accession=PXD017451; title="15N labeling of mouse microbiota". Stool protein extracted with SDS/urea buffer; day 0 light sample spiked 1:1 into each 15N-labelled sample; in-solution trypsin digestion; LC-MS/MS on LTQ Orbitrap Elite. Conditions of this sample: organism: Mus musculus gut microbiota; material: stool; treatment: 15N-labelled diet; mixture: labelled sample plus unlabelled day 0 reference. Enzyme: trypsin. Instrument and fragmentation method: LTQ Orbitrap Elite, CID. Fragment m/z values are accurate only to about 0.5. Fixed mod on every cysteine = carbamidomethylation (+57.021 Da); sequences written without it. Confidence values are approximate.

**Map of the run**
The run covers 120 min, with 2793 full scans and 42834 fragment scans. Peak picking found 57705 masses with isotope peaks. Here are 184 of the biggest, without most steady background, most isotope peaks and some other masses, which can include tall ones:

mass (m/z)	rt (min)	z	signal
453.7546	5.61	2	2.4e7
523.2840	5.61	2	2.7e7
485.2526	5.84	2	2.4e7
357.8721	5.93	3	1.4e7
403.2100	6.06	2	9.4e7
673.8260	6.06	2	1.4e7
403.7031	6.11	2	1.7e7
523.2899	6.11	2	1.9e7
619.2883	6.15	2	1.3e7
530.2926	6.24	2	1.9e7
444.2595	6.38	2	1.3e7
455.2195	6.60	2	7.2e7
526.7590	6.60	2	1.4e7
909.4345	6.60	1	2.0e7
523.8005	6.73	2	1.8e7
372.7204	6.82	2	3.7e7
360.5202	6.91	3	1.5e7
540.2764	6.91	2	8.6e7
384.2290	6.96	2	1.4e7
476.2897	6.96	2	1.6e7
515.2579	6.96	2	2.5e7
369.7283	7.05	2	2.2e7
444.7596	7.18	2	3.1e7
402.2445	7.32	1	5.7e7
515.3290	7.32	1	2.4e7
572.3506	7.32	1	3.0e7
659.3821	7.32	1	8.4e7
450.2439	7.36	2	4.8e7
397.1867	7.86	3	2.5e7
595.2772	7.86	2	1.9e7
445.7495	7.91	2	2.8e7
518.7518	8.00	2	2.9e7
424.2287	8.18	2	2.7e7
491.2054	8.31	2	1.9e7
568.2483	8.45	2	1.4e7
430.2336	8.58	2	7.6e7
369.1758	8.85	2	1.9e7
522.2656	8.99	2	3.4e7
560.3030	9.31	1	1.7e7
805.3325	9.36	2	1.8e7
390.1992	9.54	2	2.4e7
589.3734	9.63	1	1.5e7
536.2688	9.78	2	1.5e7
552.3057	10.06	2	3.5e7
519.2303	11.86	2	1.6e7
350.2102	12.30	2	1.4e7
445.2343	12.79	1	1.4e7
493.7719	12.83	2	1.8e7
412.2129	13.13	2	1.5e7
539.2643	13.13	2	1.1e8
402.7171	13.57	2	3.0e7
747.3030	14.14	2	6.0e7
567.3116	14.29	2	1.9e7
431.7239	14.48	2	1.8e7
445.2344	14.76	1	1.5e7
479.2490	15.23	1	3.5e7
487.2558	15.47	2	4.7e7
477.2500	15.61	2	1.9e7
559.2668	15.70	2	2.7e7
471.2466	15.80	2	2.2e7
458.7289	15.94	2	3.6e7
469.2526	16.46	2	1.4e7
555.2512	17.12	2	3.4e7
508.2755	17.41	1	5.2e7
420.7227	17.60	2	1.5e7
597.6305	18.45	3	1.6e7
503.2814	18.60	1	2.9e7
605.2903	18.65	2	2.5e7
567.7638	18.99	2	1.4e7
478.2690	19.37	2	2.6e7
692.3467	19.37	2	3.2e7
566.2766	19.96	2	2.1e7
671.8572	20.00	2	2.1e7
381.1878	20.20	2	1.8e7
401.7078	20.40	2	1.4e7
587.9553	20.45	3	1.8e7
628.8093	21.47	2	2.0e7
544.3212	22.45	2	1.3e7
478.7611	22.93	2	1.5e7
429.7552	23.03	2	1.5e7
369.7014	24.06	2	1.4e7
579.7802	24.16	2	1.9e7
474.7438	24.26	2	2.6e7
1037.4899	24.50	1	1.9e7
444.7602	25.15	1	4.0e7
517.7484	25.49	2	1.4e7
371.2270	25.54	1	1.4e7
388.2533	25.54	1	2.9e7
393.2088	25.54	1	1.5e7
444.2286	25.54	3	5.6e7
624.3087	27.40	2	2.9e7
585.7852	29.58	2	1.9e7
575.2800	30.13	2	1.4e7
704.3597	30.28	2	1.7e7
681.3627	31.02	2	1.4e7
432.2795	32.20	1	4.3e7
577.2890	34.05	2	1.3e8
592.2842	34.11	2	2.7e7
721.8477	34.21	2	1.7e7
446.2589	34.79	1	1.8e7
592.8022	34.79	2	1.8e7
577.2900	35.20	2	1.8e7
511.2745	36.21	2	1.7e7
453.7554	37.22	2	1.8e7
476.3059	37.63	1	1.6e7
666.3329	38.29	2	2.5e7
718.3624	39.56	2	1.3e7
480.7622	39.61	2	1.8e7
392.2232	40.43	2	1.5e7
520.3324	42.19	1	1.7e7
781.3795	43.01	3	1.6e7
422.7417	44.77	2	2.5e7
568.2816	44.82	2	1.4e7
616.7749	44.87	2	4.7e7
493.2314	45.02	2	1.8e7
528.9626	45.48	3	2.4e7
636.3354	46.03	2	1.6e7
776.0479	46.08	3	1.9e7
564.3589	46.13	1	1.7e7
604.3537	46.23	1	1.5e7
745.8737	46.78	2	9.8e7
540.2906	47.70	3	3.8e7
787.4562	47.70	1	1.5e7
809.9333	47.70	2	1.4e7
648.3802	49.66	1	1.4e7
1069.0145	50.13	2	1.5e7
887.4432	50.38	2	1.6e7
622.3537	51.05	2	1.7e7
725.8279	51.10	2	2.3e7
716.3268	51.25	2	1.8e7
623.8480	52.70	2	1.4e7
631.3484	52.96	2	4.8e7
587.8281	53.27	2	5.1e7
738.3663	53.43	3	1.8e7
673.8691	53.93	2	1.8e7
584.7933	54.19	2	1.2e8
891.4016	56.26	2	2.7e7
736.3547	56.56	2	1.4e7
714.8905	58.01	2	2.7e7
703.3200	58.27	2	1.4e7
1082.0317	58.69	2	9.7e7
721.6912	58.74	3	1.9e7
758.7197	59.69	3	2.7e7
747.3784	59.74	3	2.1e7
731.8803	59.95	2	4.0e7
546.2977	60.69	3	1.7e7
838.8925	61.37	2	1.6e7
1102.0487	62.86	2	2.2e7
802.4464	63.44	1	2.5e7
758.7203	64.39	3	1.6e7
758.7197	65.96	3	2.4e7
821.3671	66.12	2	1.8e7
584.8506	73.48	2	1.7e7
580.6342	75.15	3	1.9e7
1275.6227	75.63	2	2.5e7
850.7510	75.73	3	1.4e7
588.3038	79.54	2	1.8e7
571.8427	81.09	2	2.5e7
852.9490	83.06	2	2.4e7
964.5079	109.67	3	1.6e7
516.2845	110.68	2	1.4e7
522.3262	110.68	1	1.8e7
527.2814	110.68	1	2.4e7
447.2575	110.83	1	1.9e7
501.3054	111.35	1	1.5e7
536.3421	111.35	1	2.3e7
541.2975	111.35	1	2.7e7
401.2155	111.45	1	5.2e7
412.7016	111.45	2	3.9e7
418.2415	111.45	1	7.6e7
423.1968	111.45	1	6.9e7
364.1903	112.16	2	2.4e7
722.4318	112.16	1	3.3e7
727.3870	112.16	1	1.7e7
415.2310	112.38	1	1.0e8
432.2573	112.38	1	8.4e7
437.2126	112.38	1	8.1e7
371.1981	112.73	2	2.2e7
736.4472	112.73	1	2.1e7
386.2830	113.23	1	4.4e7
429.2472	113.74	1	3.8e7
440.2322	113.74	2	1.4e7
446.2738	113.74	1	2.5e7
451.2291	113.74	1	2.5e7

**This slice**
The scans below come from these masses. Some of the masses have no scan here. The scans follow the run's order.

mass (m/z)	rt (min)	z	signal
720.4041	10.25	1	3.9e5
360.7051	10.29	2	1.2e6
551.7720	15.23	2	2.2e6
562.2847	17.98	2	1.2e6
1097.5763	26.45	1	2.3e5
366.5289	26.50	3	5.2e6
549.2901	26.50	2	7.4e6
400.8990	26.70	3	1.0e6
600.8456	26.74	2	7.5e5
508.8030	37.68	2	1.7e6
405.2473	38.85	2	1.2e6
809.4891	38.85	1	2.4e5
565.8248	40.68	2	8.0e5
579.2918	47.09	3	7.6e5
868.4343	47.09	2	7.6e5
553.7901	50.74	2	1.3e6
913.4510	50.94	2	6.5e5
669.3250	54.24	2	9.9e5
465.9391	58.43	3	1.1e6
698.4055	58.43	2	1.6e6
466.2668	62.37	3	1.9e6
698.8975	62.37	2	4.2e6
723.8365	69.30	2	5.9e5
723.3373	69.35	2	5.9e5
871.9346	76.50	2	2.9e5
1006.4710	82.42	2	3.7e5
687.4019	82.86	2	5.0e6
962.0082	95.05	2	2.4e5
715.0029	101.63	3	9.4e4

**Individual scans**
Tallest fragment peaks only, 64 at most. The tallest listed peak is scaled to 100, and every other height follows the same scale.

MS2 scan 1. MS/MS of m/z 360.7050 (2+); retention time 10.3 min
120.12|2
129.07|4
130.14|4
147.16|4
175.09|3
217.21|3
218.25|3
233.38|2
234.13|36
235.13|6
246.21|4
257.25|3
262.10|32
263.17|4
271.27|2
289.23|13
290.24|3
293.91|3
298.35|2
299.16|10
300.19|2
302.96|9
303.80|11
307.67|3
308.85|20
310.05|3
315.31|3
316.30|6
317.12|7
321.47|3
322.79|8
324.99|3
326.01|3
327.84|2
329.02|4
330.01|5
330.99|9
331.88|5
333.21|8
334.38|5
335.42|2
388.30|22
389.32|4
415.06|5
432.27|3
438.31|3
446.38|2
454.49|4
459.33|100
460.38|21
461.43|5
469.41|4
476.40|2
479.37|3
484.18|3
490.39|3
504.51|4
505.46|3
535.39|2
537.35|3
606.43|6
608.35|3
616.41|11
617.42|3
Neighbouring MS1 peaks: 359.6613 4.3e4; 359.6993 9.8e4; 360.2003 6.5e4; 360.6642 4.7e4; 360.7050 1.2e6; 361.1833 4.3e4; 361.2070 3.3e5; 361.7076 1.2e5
Candidate: NFAVAAK
Probability correct: 99%
Identified fragments: 147.16 = y1; 289.23 = y3; 388.30 = y4; 459.33 = y5; 606.43 = y6; 303.80 = y6^2; 262.10 = b2; 333.21 = b3; 432.27 = b4; 234.13 = a2; 120.12 = F immonium; 389.32 = y4 iso1; 460.38 = y5 iso1

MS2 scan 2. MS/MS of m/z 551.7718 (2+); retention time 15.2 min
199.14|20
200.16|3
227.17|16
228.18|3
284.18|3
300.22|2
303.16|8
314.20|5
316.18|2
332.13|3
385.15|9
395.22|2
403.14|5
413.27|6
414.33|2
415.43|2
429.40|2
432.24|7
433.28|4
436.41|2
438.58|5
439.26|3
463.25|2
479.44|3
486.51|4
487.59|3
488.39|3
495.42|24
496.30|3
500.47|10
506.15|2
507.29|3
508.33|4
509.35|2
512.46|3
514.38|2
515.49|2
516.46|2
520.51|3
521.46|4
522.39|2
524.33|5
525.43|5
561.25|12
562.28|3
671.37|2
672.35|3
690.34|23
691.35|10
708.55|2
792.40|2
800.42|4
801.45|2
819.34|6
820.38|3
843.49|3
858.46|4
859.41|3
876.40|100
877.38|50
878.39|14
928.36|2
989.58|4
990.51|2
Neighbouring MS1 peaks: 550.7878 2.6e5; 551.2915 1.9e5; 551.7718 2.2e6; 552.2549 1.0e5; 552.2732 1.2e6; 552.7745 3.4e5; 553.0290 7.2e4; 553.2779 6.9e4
Candidate: LLGEEEEQR
Probability correct: 99%
Identified fragments: 303.16 = y2; 432.24 = y3; 561.25 = y4; 690.34 = y5; 819.34 = y6; 876.40 = y7; 989.58 = y8; 495.42 = y8^2; 227.17 = b2; 284.18 = b3; 413.27 = b4; 671.37 = b6; 800.42 = b7; 928.36 = b8; 672.35 = y5-18; 858.46 = y7-18; 395.22 = b4-18; 524.33 = b5-18; 199.14 = a2; 414.33 = b4 iso1; 562.28 = y4 iso1; 691.35 = y5 iso1; 820.38 = y6 iso1; 877.38 = y7 iso1; 990.51 = y8 iso1

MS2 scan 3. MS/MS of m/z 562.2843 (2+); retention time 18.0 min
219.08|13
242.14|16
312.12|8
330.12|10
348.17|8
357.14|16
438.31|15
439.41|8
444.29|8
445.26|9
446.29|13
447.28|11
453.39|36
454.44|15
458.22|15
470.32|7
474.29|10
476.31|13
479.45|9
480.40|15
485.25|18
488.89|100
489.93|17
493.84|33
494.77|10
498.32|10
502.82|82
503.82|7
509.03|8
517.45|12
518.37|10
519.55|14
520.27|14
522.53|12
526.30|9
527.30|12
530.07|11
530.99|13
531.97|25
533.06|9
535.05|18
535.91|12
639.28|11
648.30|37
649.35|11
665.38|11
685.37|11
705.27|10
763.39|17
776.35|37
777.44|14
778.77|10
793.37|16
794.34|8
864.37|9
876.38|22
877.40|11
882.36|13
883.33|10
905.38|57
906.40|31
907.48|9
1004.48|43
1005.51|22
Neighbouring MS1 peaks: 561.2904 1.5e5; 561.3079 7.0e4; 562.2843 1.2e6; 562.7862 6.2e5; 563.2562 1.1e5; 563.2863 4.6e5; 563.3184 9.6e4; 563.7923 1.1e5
Candidate: LKDQYGAEVT
Probability correct: 99%
Identified fragments: 219.08 = y2; 348.17 = y3; 476.31 = y5; 639.28 = y6; 882.36 = y8; 242.14 = b2; 357.14 = b3; 485.25 = b4; 648.30 = b5; 705.27 = b6; 776.35 = b7; 905.38 = b8; 453.39 = b8^2; 1004.48 = b9; 502.82 = b9^2; 330.12 = y3-18; 458.22 = y5-18; 864.37 = y8-18; 444.29 = b8-18^2; 649.35 = b5 iso1; 777.44 = b7 iso1; 906.40 = b8 iso1; 1005.51 = b9 iso1

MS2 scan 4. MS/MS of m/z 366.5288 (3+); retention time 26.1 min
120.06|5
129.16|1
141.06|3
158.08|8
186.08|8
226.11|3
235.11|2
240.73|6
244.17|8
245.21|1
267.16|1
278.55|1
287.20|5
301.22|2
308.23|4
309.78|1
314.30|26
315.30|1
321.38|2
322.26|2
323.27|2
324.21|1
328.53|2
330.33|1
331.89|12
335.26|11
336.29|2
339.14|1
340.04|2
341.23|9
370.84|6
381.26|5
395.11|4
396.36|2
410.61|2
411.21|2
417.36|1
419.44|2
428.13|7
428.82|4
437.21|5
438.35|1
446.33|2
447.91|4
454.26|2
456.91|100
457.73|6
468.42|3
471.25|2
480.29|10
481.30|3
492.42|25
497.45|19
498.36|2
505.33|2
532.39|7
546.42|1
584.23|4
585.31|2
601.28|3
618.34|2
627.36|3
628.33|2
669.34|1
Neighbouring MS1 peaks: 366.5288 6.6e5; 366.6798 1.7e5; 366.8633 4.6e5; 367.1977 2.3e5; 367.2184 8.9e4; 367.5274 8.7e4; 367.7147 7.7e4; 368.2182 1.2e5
Candidate: NAGDLFVHPK
Probability correct: 99%
Identified fragments: 244.17 = y2; 381.26 = y3; 480.29 = y4; 627.36 = y5; 314.30 = y5^2; 370.84 = y6^2; 456.91 = y8^2; 492.42 = y9^2; 186.08 = b2; 341.23 = b4-17; 158.08 = a2; 120.06 = F immonium; 481.30 = y4 iso1; 628.33 = y5 iso1

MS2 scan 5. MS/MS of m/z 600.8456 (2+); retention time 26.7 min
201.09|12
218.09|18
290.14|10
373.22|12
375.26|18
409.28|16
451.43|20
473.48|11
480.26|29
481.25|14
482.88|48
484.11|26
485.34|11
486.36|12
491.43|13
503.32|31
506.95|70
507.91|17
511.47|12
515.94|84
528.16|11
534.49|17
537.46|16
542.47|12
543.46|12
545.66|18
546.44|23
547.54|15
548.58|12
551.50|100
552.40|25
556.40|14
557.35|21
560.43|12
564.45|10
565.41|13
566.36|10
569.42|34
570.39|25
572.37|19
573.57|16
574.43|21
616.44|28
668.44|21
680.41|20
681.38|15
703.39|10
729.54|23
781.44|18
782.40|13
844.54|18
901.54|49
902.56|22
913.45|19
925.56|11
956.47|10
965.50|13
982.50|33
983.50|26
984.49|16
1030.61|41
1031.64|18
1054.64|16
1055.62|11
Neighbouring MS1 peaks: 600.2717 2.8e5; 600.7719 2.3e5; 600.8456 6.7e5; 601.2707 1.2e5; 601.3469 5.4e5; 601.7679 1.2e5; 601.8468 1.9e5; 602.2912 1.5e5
Candidate: VAEGDIIKVEK
Probability correct: 99%
Identified fragments: 375.26 = y3; 503.32 = y4; 616.44 = y5; 729.54 = y6; 844.54 = y7; 901.54 = y8; 451.43 = y8^2; 1030.61 = y9; 515.94 = y9^2; 551.50 = y10^2; 925.56 = b9; 1054.64 = b10; 486.36 = y4-17; 506.95 = y9-18^2; 680.41 = b7-18; 557.35 = a6; 902.56 = y8 iso1; 1031.64 = y9 iso1; 1055.62 = b10 iso1

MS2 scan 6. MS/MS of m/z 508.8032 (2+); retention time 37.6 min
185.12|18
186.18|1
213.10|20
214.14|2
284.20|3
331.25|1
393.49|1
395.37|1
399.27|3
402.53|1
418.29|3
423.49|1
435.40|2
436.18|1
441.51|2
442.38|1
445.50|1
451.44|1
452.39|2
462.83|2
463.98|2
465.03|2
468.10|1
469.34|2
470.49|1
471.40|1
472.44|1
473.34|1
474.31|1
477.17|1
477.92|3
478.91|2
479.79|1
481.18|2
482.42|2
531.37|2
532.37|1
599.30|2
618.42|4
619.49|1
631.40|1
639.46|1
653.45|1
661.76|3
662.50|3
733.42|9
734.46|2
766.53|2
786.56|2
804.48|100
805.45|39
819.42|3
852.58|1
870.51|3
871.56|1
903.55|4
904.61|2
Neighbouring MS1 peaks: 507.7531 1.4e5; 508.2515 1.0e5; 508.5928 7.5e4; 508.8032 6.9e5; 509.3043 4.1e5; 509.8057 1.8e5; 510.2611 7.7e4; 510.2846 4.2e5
Candidate: IVADSLSAIK
Probability correct: 99%
Identified fragments: 418.29 = y4; 618.42 = y6; 733.42 = y7; 804.48 = y8; 903.55 = y9; 452.39 = y9^2; 213.10 = b2; 284.20 = b3; 399.27 = b4; 870.51 = b9; 185.12 = a2; 619.49 = y6 iso1; 734.46 = y7 iso1; 805.45 = y8 iso1; 871.56 = b9 iso1; 904.61 = y9 iso1

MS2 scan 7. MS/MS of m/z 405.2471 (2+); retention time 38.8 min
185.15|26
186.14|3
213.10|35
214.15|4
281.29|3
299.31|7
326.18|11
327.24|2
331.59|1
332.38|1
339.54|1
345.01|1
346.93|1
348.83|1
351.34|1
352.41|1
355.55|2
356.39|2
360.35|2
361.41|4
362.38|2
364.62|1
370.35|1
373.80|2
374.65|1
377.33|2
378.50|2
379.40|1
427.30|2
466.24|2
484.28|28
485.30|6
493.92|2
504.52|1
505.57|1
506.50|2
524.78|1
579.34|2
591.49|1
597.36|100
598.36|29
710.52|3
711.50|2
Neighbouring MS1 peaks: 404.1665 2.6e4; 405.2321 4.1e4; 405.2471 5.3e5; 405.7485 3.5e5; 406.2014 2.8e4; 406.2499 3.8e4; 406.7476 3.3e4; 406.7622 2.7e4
Candidate: VLLGAHSL
Probability correct: 99%
Identified fragments: 484.28 = y5; 597.36 = y6; 299.31 = y6^2; 710.52 = y7; 213.10 = b2; 326.18 = b3; 466.24 = y5-18; 579.34 = y6-18; 185.15 = a2; 485.30 = y5 iso1; 598.36 = y6 iso1; 711.50 = y7 iso1

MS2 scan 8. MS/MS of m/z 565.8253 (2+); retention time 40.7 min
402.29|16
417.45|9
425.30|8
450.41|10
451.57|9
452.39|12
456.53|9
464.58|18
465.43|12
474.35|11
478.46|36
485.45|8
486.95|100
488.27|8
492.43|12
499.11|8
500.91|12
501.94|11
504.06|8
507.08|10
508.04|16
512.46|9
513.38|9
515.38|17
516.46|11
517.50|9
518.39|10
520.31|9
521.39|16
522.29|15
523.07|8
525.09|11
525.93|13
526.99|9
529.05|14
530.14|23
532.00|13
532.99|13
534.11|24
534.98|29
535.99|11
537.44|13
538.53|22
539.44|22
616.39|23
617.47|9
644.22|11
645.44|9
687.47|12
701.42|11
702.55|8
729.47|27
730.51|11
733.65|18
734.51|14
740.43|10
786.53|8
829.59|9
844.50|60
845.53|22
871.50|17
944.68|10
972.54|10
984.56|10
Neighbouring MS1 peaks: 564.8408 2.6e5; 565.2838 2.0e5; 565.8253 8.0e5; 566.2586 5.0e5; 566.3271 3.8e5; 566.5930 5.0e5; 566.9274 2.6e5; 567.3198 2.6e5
Candidate: SAKDIENLIK
Probability correct: 99%
Identified fragments: 616.39 = y5; 729.47 = y6; 844.50 = y7; 972.54 = y8; 486.95 = y8^2; 402.29 = b4; 515.38 = b5; 871.50 = b8; 984.56 = b9; 740.43 = b7-18; 617.47 = y5 iso1; 730.51 = y6 iso1; 845.53 = y7 iso1

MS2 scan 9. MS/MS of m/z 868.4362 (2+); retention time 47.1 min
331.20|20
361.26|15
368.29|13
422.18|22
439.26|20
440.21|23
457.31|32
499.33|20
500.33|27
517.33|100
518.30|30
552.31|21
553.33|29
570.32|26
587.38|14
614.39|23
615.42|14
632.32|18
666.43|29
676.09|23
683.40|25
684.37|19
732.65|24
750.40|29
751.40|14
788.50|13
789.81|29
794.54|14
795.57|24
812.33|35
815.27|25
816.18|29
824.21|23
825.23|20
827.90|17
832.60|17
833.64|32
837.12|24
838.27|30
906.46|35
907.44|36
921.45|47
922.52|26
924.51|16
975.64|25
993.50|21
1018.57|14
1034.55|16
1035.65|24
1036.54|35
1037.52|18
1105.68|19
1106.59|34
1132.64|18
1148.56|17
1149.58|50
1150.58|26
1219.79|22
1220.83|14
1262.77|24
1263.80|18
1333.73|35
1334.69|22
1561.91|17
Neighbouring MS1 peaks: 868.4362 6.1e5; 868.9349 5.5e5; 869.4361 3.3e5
Candidate: SANIALIEYEDGERR
Probability correct: 99%
Identified fragments: 331.20 = y2; 517.33 = y4; 632.32 = y5; 924.51 = y7; 676.09 = y11^2; 732.65 = y12^2; 457.31 = b5; 570.32 = b6; 683.40 = b7; 812.33 = b8; 975.64 = b9; 1561.91 = b14; 499.33 = y4-18; 500.33 = y4-17; 907.44 = y7-17; 1148.56 = y9-18; 1149.58 = y9-17; 368.29 = b4-18; 439.26 = b5-18; 440.21 = b5-17; 552.31 = b6-18; 553.33 = b6-17; 666.43 = b7-17; 794.54 = b8-18; 518.30 = y4 iso1; 1150.58 = y9-17 iso1

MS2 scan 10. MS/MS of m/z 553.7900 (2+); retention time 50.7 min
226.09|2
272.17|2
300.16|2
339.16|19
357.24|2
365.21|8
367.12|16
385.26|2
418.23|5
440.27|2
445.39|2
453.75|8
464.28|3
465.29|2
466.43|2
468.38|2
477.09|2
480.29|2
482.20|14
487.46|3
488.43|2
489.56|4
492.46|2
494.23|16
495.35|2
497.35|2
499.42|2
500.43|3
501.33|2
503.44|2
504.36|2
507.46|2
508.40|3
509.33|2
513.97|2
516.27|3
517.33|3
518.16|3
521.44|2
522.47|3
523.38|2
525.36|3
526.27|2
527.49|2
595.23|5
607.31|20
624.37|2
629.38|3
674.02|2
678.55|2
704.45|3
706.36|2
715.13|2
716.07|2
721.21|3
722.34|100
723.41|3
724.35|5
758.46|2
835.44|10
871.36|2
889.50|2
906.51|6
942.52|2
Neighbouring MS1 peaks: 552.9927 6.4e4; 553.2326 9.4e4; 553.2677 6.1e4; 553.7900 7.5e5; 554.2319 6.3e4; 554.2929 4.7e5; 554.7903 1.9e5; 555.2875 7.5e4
Candidate: EAAIDLEFAK
Probability correct: 99%
Identified fragments: 365.21 = y3; 494.23 = y4; 607.31 = y5; 722.34 = y6; 835.44 = y7; 418.23 = y7^2; 906.51 = y8; 453.75 = y8^2; 367.12 = b4-18; 482.20 = b5-18; 595.23 = b6-18; 724.35 = b7-18; 942.52 = b9-18; 495.35 = y4 iso1; 723.41 = y6 iso1

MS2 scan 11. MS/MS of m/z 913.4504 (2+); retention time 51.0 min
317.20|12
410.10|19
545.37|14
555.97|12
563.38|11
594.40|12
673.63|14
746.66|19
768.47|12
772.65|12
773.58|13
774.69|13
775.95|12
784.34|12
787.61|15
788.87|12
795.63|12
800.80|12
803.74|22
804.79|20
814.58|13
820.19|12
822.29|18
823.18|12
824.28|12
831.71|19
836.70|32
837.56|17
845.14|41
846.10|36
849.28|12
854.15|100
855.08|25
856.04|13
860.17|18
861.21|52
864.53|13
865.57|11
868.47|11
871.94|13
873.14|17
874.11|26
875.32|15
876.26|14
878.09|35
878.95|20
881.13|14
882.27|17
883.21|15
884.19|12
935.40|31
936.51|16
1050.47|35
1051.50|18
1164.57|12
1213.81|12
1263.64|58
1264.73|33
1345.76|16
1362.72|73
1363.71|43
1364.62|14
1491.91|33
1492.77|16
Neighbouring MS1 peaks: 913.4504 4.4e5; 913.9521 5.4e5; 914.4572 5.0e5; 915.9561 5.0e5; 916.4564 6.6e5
Candidate: LEHTINNLDNVVENTT
Probability correct: 99%
Identified fragments: 563.38 = y5; 594.40 = b5; 822.29 = b7; 935.40 = b8; 1050.47 = b9; 1164.57 = b10; 1263.64 = b11; 1362.72 = b12; 1491.91 = b13; 854.15 = b15^2; 317.20 = y3-18; 1345.76 = y12 or b12-17; 823.18 = b7 iso1; 936.51 = b8 iso1; 1051.50 = b9 iso1; 1264.73 = b11 iso1; 1363.71 = b12 iso1; 1492.77 = b13 iso1

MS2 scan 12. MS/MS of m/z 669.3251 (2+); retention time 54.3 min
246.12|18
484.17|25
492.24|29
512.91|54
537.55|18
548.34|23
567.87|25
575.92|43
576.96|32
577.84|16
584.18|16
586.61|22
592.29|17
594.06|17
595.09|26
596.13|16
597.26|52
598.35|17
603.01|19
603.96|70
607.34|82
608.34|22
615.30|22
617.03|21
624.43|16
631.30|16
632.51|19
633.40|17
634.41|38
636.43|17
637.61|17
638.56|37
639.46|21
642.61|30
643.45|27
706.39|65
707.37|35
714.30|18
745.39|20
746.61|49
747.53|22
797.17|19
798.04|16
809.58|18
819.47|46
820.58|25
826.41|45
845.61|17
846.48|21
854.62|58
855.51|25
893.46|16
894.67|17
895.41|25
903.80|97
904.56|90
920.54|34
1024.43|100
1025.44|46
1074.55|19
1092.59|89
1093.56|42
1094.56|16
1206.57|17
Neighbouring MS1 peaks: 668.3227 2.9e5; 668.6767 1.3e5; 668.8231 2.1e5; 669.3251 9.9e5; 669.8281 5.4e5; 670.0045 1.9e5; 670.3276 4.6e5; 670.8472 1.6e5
Candidate: MNN[Deamidated]GTLVDTMIK
Probability correct: 95%
Identified fragments: 492.24 = y4; 607.34 = y5; 706.39 = y6; 819.47 = y7; 920.54 = y8; 1092.59 = y10; 1206.57 = y11; 603.96 = y11^2; 246.12 = b2; 846.48 = b8; 1074.55 = y10-18; 615.30 = b6-17; 714.30 = b7-17; 608.34 = y5 iso1; 707.37 = y6 iso1; 820.58 = y7 iso1; 1093.56 = y10 iso1

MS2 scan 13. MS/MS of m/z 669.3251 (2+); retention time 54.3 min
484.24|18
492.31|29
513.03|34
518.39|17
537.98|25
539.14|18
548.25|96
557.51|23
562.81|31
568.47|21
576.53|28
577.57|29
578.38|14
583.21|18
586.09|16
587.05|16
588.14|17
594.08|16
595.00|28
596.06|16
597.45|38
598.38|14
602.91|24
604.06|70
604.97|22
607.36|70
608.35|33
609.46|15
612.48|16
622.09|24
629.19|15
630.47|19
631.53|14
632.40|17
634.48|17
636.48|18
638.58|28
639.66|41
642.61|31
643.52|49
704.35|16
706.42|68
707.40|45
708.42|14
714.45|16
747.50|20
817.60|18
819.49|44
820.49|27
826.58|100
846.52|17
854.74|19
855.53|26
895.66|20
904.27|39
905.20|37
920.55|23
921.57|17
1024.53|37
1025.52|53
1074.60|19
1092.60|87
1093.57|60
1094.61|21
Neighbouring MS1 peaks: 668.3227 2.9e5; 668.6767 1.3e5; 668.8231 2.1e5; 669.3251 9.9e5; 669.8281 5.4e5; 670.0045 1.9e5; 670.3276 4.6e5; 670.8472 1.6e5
Same precursor as scan 12 and at about the same time. Recurring here: scan 12's y4, y5, y6, y7, y8, y10 and y11^2.
Candidate: MNN[Deamidated]GTLVDTMIK
Probability correct: 90%
Identified fragments: 492.31 = y4; 607.36 = y5; 706.42 = y6; 819.49 = y7; 920.55 = y8; 1092.60 = y10; 604.06 = y11^2; 1074.60 = y10-18; 608.35 = y5 iso1; 820.49 = y7 iso1; 921.57 = y8 iso1; 1093.57 = y10 iso1

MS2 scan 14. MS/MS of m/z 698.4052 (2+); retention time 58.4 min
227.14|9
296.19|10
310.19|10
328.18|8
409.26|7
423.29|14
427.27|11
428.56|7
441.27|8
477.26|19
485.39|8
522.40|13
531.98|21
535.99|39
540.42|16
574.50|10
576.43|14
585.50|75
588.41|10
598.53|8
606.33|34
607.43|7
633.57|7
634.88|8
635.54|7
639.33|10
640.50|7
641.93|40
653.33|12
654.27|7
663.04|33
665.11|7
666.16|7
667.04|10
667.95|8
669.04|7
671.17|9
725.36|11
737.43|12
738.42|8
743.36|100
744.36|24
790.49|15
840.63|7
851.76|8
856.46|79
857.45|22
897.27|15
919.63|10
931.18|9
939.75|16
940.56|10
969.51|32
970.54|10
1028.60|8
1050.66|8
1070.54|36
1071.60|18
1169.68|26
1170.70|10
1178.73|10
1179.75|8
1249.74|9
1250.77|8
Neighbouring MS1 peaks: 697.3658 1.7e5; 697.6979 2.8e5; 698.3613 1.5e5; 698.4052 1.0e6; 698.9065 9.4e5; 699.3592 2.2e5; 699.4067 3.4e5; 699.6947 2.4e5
Candidate: ILVTLLHEMQAK
Probability correct: 99%
Identified fragments: 477.26 = y4; 606.33 = y5; 743.36 = y6; 856.46 = y7; 969.51 = y8; 485.39 = y8^2; 1070.54 = y9; 535.99 = y9^2; 1169.68 = y10; 585.50 = y10^2; 641.93 = y11^2; 227.14 = b2; 427.27 = b4; 540.42 = b5; 653.33 = b6; 790.49 = b7; 919.63 = b8; 1050.66 = b9; 1178.73 = b10; 1249.74 = b11; 328.18 = y3-18; 725.36 = y6-18; 576.43 = y10-18^2; 409.26 = b4-18; 522.40 = b5-18; 635.54 = b6-18; 607.43 = y5 iso1; 744.36 = y6 iso1; 857.45 = y7 iso1; 970.54 = y8 iso1; 1071.60 = y9 iso1; 1170.70 = y10 iso1; 1179.75 = b10 iso1; 1250.77 = b11 iso1

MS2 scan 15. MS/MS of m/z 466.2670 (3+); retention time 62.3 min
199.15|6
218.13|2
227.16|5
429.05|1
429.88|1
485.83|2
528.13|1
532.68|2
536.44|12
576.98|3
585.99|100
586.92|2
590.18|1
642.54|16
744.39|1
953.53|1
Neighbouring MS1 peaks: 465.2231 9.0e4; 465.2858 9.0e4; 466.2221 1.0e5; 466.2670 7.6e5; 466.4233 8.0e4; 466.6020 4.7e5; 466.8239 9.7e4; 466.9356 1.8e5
Relative to scan 14, the neutral mass is about 0.98 Da heavier. Recurring here: that scan's b2, y9^2 and y10^2.
Candidate: ILVTLLHEMQ[Deamidated]AK
Probability correct: 95%
Identified fragments: 744.39 = y6; 536.44 = y9^2; 585.99 = y10^2; 642.54 = y11^2; 227.16 = b2; 576.98 = y10-18^2; 199.15 = a2

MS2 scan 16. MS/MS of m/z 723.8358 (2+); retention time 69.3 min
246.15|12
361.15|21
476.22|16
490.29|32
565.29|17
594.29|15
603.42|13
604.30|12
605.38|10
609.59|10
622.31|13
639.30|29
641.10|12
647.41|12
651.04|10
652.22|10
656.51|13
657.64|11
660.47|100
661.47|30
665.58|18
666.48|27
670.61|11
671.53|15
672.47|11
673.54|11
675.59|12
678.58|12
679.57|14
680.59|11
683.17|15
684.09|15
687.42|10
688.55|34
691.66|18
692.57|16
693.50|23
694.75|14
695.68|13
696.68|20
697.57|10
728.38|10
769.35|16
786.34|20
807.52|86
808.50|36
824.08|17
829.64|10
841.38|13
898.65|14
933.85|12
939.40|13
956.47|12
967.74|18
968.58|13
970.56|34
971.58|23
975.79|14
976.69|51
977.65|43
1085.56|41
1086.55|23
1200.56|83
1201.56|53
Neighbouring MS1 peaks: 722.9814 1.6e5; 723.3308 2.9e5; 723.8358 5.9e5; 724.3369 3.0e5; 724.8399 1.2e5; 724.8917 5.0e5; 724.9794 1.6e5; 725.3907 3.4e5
Candidate: NMDDYFGLETLK via the M+1 peak
Probability correct: 99%
Identified fragments: 490.29 = y4; 603.42 = y5; 660.47 = y6; 807.52 = y7; 970.56 = y8; 1085.56 = y9; 1200.56 = y10; 666.48 = y11^2; 246.15 = b2; 361.15 = b3; 476.22 = b4; 639.30 = b5; 786.34 = b6; 956.47 = b8; 622.31 = b5-17; 769.35 = b6-17; 939.40 = b8-17; 661.47 = y6 iso1; 808.50 = y7 iso1; 971.58 = y8 iso1; 1086.55 = y9 iso1; 1201.56 = y10 iso1

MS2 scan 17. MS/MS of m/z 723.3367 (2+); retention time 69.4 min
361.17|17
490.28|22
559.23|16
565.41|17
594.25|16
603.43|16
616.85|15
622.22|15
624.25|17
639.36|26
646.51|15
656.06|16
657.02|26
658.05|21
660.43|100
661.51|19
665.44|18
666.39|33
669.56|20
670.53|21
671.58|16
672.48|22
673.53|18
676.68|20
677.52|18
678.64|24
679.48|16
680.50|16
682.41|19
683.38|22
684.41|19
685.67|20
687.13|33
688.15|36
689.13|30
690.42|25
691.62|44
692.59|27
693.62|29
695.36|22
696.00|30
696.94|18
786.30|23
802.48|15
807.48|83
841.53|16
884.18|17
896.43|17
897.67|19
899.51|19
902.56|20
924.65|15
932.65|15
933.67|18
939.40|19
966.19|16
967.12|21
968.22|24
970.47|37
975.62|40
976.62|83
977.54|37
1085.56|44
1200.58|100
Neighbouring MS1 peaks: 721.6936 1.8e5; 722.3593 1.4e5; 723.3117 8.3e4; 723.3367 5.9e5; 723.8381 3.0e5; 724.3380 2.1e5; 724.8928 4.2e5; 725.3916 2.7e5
Candidate: NMDDYFGLETLK
Probability correct: 99%
Identified fragments: 490.28 = y4; 603.43 = y5; 660.43 = y6; 807.48 = y7; 970.47 = y8; 1085.56 = y9; 1200.58 = y10; 666.39 = y11^2; 639.36 = b5; 786.30 = b6; 622.22 = b5-17; 939.40 = b8-17; 361.17 = b3 or y3; 661.51 = y6 iso1

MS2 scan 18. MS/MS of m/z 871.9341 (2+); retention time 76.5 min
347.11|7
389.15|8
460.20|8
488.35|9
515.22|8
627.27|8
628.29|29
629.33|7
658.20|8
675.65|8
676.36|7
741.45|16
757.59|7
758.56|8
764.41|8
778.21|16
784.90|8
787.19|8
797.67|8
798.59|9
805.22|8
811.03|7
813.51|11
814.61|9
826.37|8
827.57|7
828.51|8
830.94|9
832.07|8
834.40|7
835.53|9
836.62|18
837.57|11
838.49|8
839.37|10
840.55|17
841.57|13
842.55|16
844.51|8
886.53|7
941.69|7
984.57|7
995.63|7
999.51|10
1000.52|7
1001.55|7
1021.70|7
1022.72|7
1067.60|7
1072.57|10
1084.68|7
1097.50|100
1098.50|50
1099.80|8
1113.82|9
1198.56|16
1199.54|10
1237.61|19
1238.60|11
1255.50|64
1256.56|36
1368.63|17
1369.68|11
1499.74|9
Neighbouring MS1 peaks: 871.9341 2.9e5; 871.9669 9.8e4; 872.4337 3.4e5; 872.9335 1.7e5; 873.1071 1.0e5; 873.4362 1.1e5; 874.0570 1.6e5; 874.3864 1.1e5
Candidate: VAGFIGTPQMNFFDAK
Probability correct: 99%
Identified fragments: 627.27 = y5; 741.45 = y6; 1097.50 = y9; 1198.56 = y10; 1255.50 = y11; 1368.63 = y12; 758.56 = y13^2; 488.35 = b5; 1237.61 = y11-18; 813.51 = y15-18^2; 984.57 = b10-18; 347.11 = a4; 460.20 = a5; 628.29 = b7-18 or y11^2; 1098.50 = y9 iso1; 1199.54 = y10 iso1; 1238.60 = y11-18 iso1; 1256.56 = y11 iso1; 1369.68 = y12 iso1

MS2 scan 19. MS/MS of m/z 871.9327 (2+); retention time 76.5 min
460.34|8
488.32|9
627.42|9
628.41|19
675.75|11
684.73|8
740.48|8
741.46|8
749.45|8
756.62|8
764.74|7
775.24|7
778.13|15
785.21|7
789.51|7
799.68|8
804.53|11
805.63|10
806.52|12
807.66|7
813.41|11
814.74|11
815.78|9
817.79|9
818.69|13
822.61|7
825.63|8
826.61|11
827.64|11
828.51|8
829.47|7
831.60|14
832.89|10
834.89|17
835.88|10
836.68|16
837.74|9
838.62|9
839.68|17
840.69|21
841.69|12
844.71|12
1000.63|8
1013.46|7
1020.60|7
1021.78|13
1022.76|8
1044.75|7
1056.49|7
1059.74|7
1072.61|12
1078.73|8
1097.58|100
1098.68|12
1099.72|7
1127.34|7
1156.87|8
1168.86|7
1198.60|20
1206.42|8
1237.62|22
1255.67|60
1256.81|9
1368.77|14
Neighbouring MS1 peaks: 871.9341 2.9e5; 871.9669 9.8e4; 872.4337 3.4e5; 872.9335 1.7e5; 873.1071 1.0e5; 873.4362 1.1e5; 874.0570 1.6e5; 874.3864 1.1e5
The same precursor as scan 18 and at about the same time. Shared peaks include scan 18's b5, y5, y6, y9, y10, y11 and y12.
Candidate: VAGFIGTPQMNFFDAK
Probability correct: 99%
Identified fragments: 627.42 = y5; 741.46 = y6; 1000.63 = y8; 1097.58 = y9; 1198.60 = y10; 1255.67 = y11; 1368.77 = y12; 822.61 = y15^2; 488.32 = b5; 1237.62 = y11-18; 460.34 = a5; 628.41 = b7-18 or y11^2; 1256.81 = y11 iso1

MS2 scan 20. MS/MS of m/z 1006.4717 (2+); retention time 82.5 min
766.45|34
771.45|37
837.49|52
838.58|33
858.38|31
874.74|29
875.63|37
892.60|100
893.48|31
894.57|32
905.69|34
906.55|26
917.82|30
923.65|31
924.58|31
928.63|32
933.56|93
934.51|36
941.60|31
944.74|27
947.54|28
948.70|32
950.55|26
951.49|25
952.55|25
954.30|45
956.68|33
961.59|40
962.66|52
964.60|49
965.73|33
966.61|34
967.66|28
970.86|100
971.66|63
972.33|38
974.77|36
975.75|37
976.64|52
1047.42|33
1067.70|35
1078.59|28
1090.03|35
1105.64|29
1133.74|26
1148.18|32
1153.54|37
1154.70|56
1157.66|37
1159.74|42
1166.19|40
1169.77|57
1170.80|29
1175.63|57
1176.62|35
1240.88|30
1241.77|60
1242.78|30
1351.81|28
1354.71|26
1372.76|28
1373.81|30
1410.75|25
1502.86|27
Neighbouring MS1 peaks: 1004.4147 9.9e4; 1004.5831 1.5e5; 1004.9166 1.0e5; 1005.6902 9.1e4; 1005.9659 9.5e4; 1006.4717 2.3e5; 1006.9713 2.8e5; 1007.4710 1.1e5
Candidate: FESFFLSSTEAQQSYLQ
Probability correct: 99%
Identified fragments: 766.45 = y6; 837.49 = y7; 966.61 = y8; 1067.70 = y9; 1154.70 = y10; 1241.77 = y11; 1354.71 = y12; 771.45 = b6; 858.38 = b7; 1175.63 = b10; 1502.86 = b13; 1157.66 = b10-18; 838.58 = y7 iso1; 1176.62 = b10 iso1; 1242.78 = y11 iso1

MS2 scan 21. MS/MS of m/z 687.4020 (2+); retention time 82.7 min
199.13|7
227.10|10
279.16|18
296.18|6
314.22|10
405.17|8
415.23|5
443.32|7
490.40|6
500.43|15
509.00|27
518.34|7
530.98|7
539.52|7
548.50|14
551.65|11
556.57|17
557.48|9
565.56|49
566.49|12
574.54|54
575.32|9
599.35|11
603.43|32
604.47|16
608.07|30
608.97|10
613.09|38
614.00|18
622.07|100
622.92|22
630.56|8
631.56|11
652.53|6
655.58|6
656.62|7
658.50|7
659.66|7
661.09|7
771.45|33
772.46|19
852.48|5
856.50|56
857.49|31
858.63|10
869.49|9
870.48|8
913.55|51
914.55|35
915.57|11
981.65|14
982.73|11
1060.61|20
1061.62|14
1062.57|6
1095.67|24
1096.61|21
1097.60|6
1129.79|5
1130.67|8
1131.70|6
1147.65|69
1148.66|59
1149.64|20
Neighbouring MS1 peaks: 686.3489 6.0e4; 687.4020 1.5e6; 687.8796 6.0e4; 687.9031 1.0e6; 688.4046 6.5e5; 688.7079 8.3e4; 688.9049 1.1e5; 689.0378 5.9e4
Candidate: IISFGPRPLNFL
Probability correct: 99%
Identified fragments: 279.16 = y2; 603.43 = y5; 856.50 = y7; 913.55 = y8; 1060.61 = y9; 530.98 = y9^2; 1147.65 = y10; 574.54 = y10^2; 227.10 = b2; 314.22 = b3; 518.34 = b5; 771.45 = b7; 981.65 = b9; 1095.67 = b10; 548.50 = b10^2; 1130.67 = y10-17; 296.18 = b3-18; 443.32 = b4-18; 500.43 = b5-18; 199.13 = a2; 490.40 = a5; 622.07 = b11^2 or y11-18^2; 604.47 = y5 iso1; 772.46 = b7 iso1; 857.49 = y7 iso1; 914.55 = y8 iso1; 1061.62 = y9 iso1; 1096.61 = b10 iso1; 1131.70 = y10-17 iso1; 1148.66 = y10 iso1

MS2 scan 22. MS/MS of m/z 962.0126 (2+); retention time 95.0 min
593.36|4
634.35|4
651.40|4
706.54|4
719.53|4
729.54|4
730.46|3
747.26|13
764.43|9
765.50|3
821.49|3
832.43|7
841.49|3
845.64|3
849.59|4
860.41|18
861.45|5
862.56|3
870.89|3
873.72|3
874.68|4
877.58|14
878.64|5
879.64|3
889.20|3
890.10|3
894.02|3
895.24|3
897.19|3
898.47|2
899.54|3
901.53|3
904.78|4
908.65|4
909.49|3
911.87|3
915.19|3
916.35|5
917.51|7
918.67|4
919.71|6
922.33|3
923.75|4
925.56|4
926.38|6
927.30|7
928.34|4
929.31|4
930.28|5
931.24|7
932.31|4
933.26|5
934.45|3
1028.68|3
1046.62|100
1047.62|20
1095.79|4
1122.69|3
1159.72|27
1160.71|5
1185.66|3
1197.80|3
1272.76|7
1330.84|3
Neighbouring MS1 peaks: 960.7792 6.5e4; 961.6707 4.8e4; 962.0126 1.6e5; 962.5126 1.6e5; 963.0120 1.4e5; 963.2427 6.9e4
Candidate: FLFNEIIPQDLGFVDR
Probability correct: 45%
Close rivals: FIFNEILPQDLGFVDR - 45%
These differ only by I and L, which have the same mass.
Identified fragments, assuming the first: 593.36 = y5; 706.54 = y6; 821.49 = y7; 1046.62 = y9; 1159.72 = y10; 1272.76 = y11; 651.40 = b5; 764.43 = b6; 877.58 = b7; 1330.84 = b11; 1028.68 = y9-18; 634.35 = b5-17; 860.41 = b7-17; 849.59 = a7; 765.50 = b6 iso1; 861.45 = b7-17 iso1; 878.64 = b7 iso1; 1047.62 = y9 iso1; 1160.71 = y10 iso1

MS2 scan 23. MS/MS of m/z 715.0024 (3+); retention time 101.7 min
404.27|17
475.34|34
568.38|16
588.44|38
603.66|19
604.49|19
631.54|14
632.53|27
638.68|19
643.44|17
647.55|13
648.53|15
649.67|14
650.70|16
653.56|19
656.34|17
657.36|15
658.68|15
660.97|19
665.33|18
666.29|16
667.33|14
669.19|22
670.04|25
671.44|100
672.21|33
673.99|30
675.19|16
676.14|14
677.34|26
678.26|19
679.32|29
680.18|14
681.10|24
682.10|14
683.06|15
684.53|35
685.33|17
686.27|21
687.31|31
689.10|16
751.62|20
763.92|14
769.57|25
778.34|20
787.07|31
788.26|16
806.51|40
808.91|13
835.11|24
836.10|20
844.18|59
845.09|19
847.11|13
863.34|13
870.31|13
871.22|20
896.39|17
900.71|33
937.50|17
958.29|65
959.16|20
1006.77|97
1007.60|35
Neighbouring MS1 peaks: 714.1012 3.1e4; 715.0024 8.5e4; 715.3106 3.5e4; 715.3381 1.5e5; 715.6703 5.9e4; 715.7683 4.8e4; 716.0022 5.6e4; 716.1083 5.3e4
Candidate: MPDLNAASIEAAMSMIAGTAR, carrying a sodium ion in place of a proton (+21.982 Da) at an undetermined site
Probability correct: 45%
Close rivals: MPDLNAASLEAAMSMIAGTAR plus a sodium ion in place of a proton (+21.982 Da), site not determined - 45%
These differ only by I and L, which have the same mass.
Identified fragments, assuming the first: 404.27 = y4; 475.34 = y5; 588.44 = y6; 806.51 = y8; 937.50 = y9; 751.62 = y15^2; 787.07 = y16^2; 844.18 = y17^2; 900.71 = y18^2; 958.29 = y19^2; 1006.77 = y20^2; 568.38 = b11^2; 835.11 = b16^2 or y17-18^2

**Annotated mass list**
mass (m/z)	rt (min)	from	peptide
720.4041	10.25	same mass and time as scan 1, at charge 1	NFAVAAK
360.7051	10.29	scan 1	NFAVAAK
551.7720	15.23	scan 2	LLGEEEEQR
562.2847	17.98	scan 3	LKDQYGAEVT
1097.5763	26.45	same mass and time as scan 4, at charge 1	NAGDLFVHPK
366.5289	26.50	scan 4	NAGDLFVHPK
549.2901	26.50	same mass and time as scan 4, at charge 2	NAGDLFVHPK
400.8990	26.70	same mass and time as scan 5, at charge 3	VAEGDIIKVEK
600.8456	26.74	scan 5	VAEGDIIKVEK
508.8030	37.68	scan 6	IVADSLSAIK
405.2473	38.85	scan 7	VLLGAHSL
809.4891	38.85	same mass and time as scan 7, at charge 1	VLLGAHSL
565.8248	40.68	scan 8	SAKDIENLIK
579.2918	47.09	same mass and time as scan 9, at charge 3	SANIALIEYEDGERR
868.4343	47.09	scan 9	SANIALIEYEDGERR
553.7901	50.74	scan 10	EAAIDLEFAK
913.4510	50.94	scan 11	LEHTINNLDNVVENTT
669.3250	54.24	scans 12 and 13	MNN[Deamidated]GTLVDTMIK
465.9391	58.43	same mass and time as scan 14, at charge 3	ILVTLLHEMQAK
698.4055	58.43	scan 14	ILVTLLHEMQAK
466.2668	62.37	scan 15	ILVTLLHEMQ[Deamidated]AK
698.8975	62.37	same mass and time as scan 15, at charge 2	ILVTLLHEMQ[Deamidated]AK
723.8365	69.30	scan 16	NMDDYFGLETLK via the M+1 peak
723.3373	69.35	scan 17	NMDDYFGLETLK
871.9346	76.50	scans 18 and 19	VAGFIGTPQMNFFDAK
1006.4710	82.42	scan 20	FESFFLSSTEAQQSYLQ
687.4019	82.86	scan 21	IISFGPRPLNFL
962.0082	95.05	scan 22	FLFNEIIPQDLGFVDR (I or L uncertain)
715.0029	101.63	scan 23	MPDLNAASIEAAMSMIAGTAR and a sodium ion in place of a proton (+21.982 Da), position not fixed by the fragments (I or L uncertain)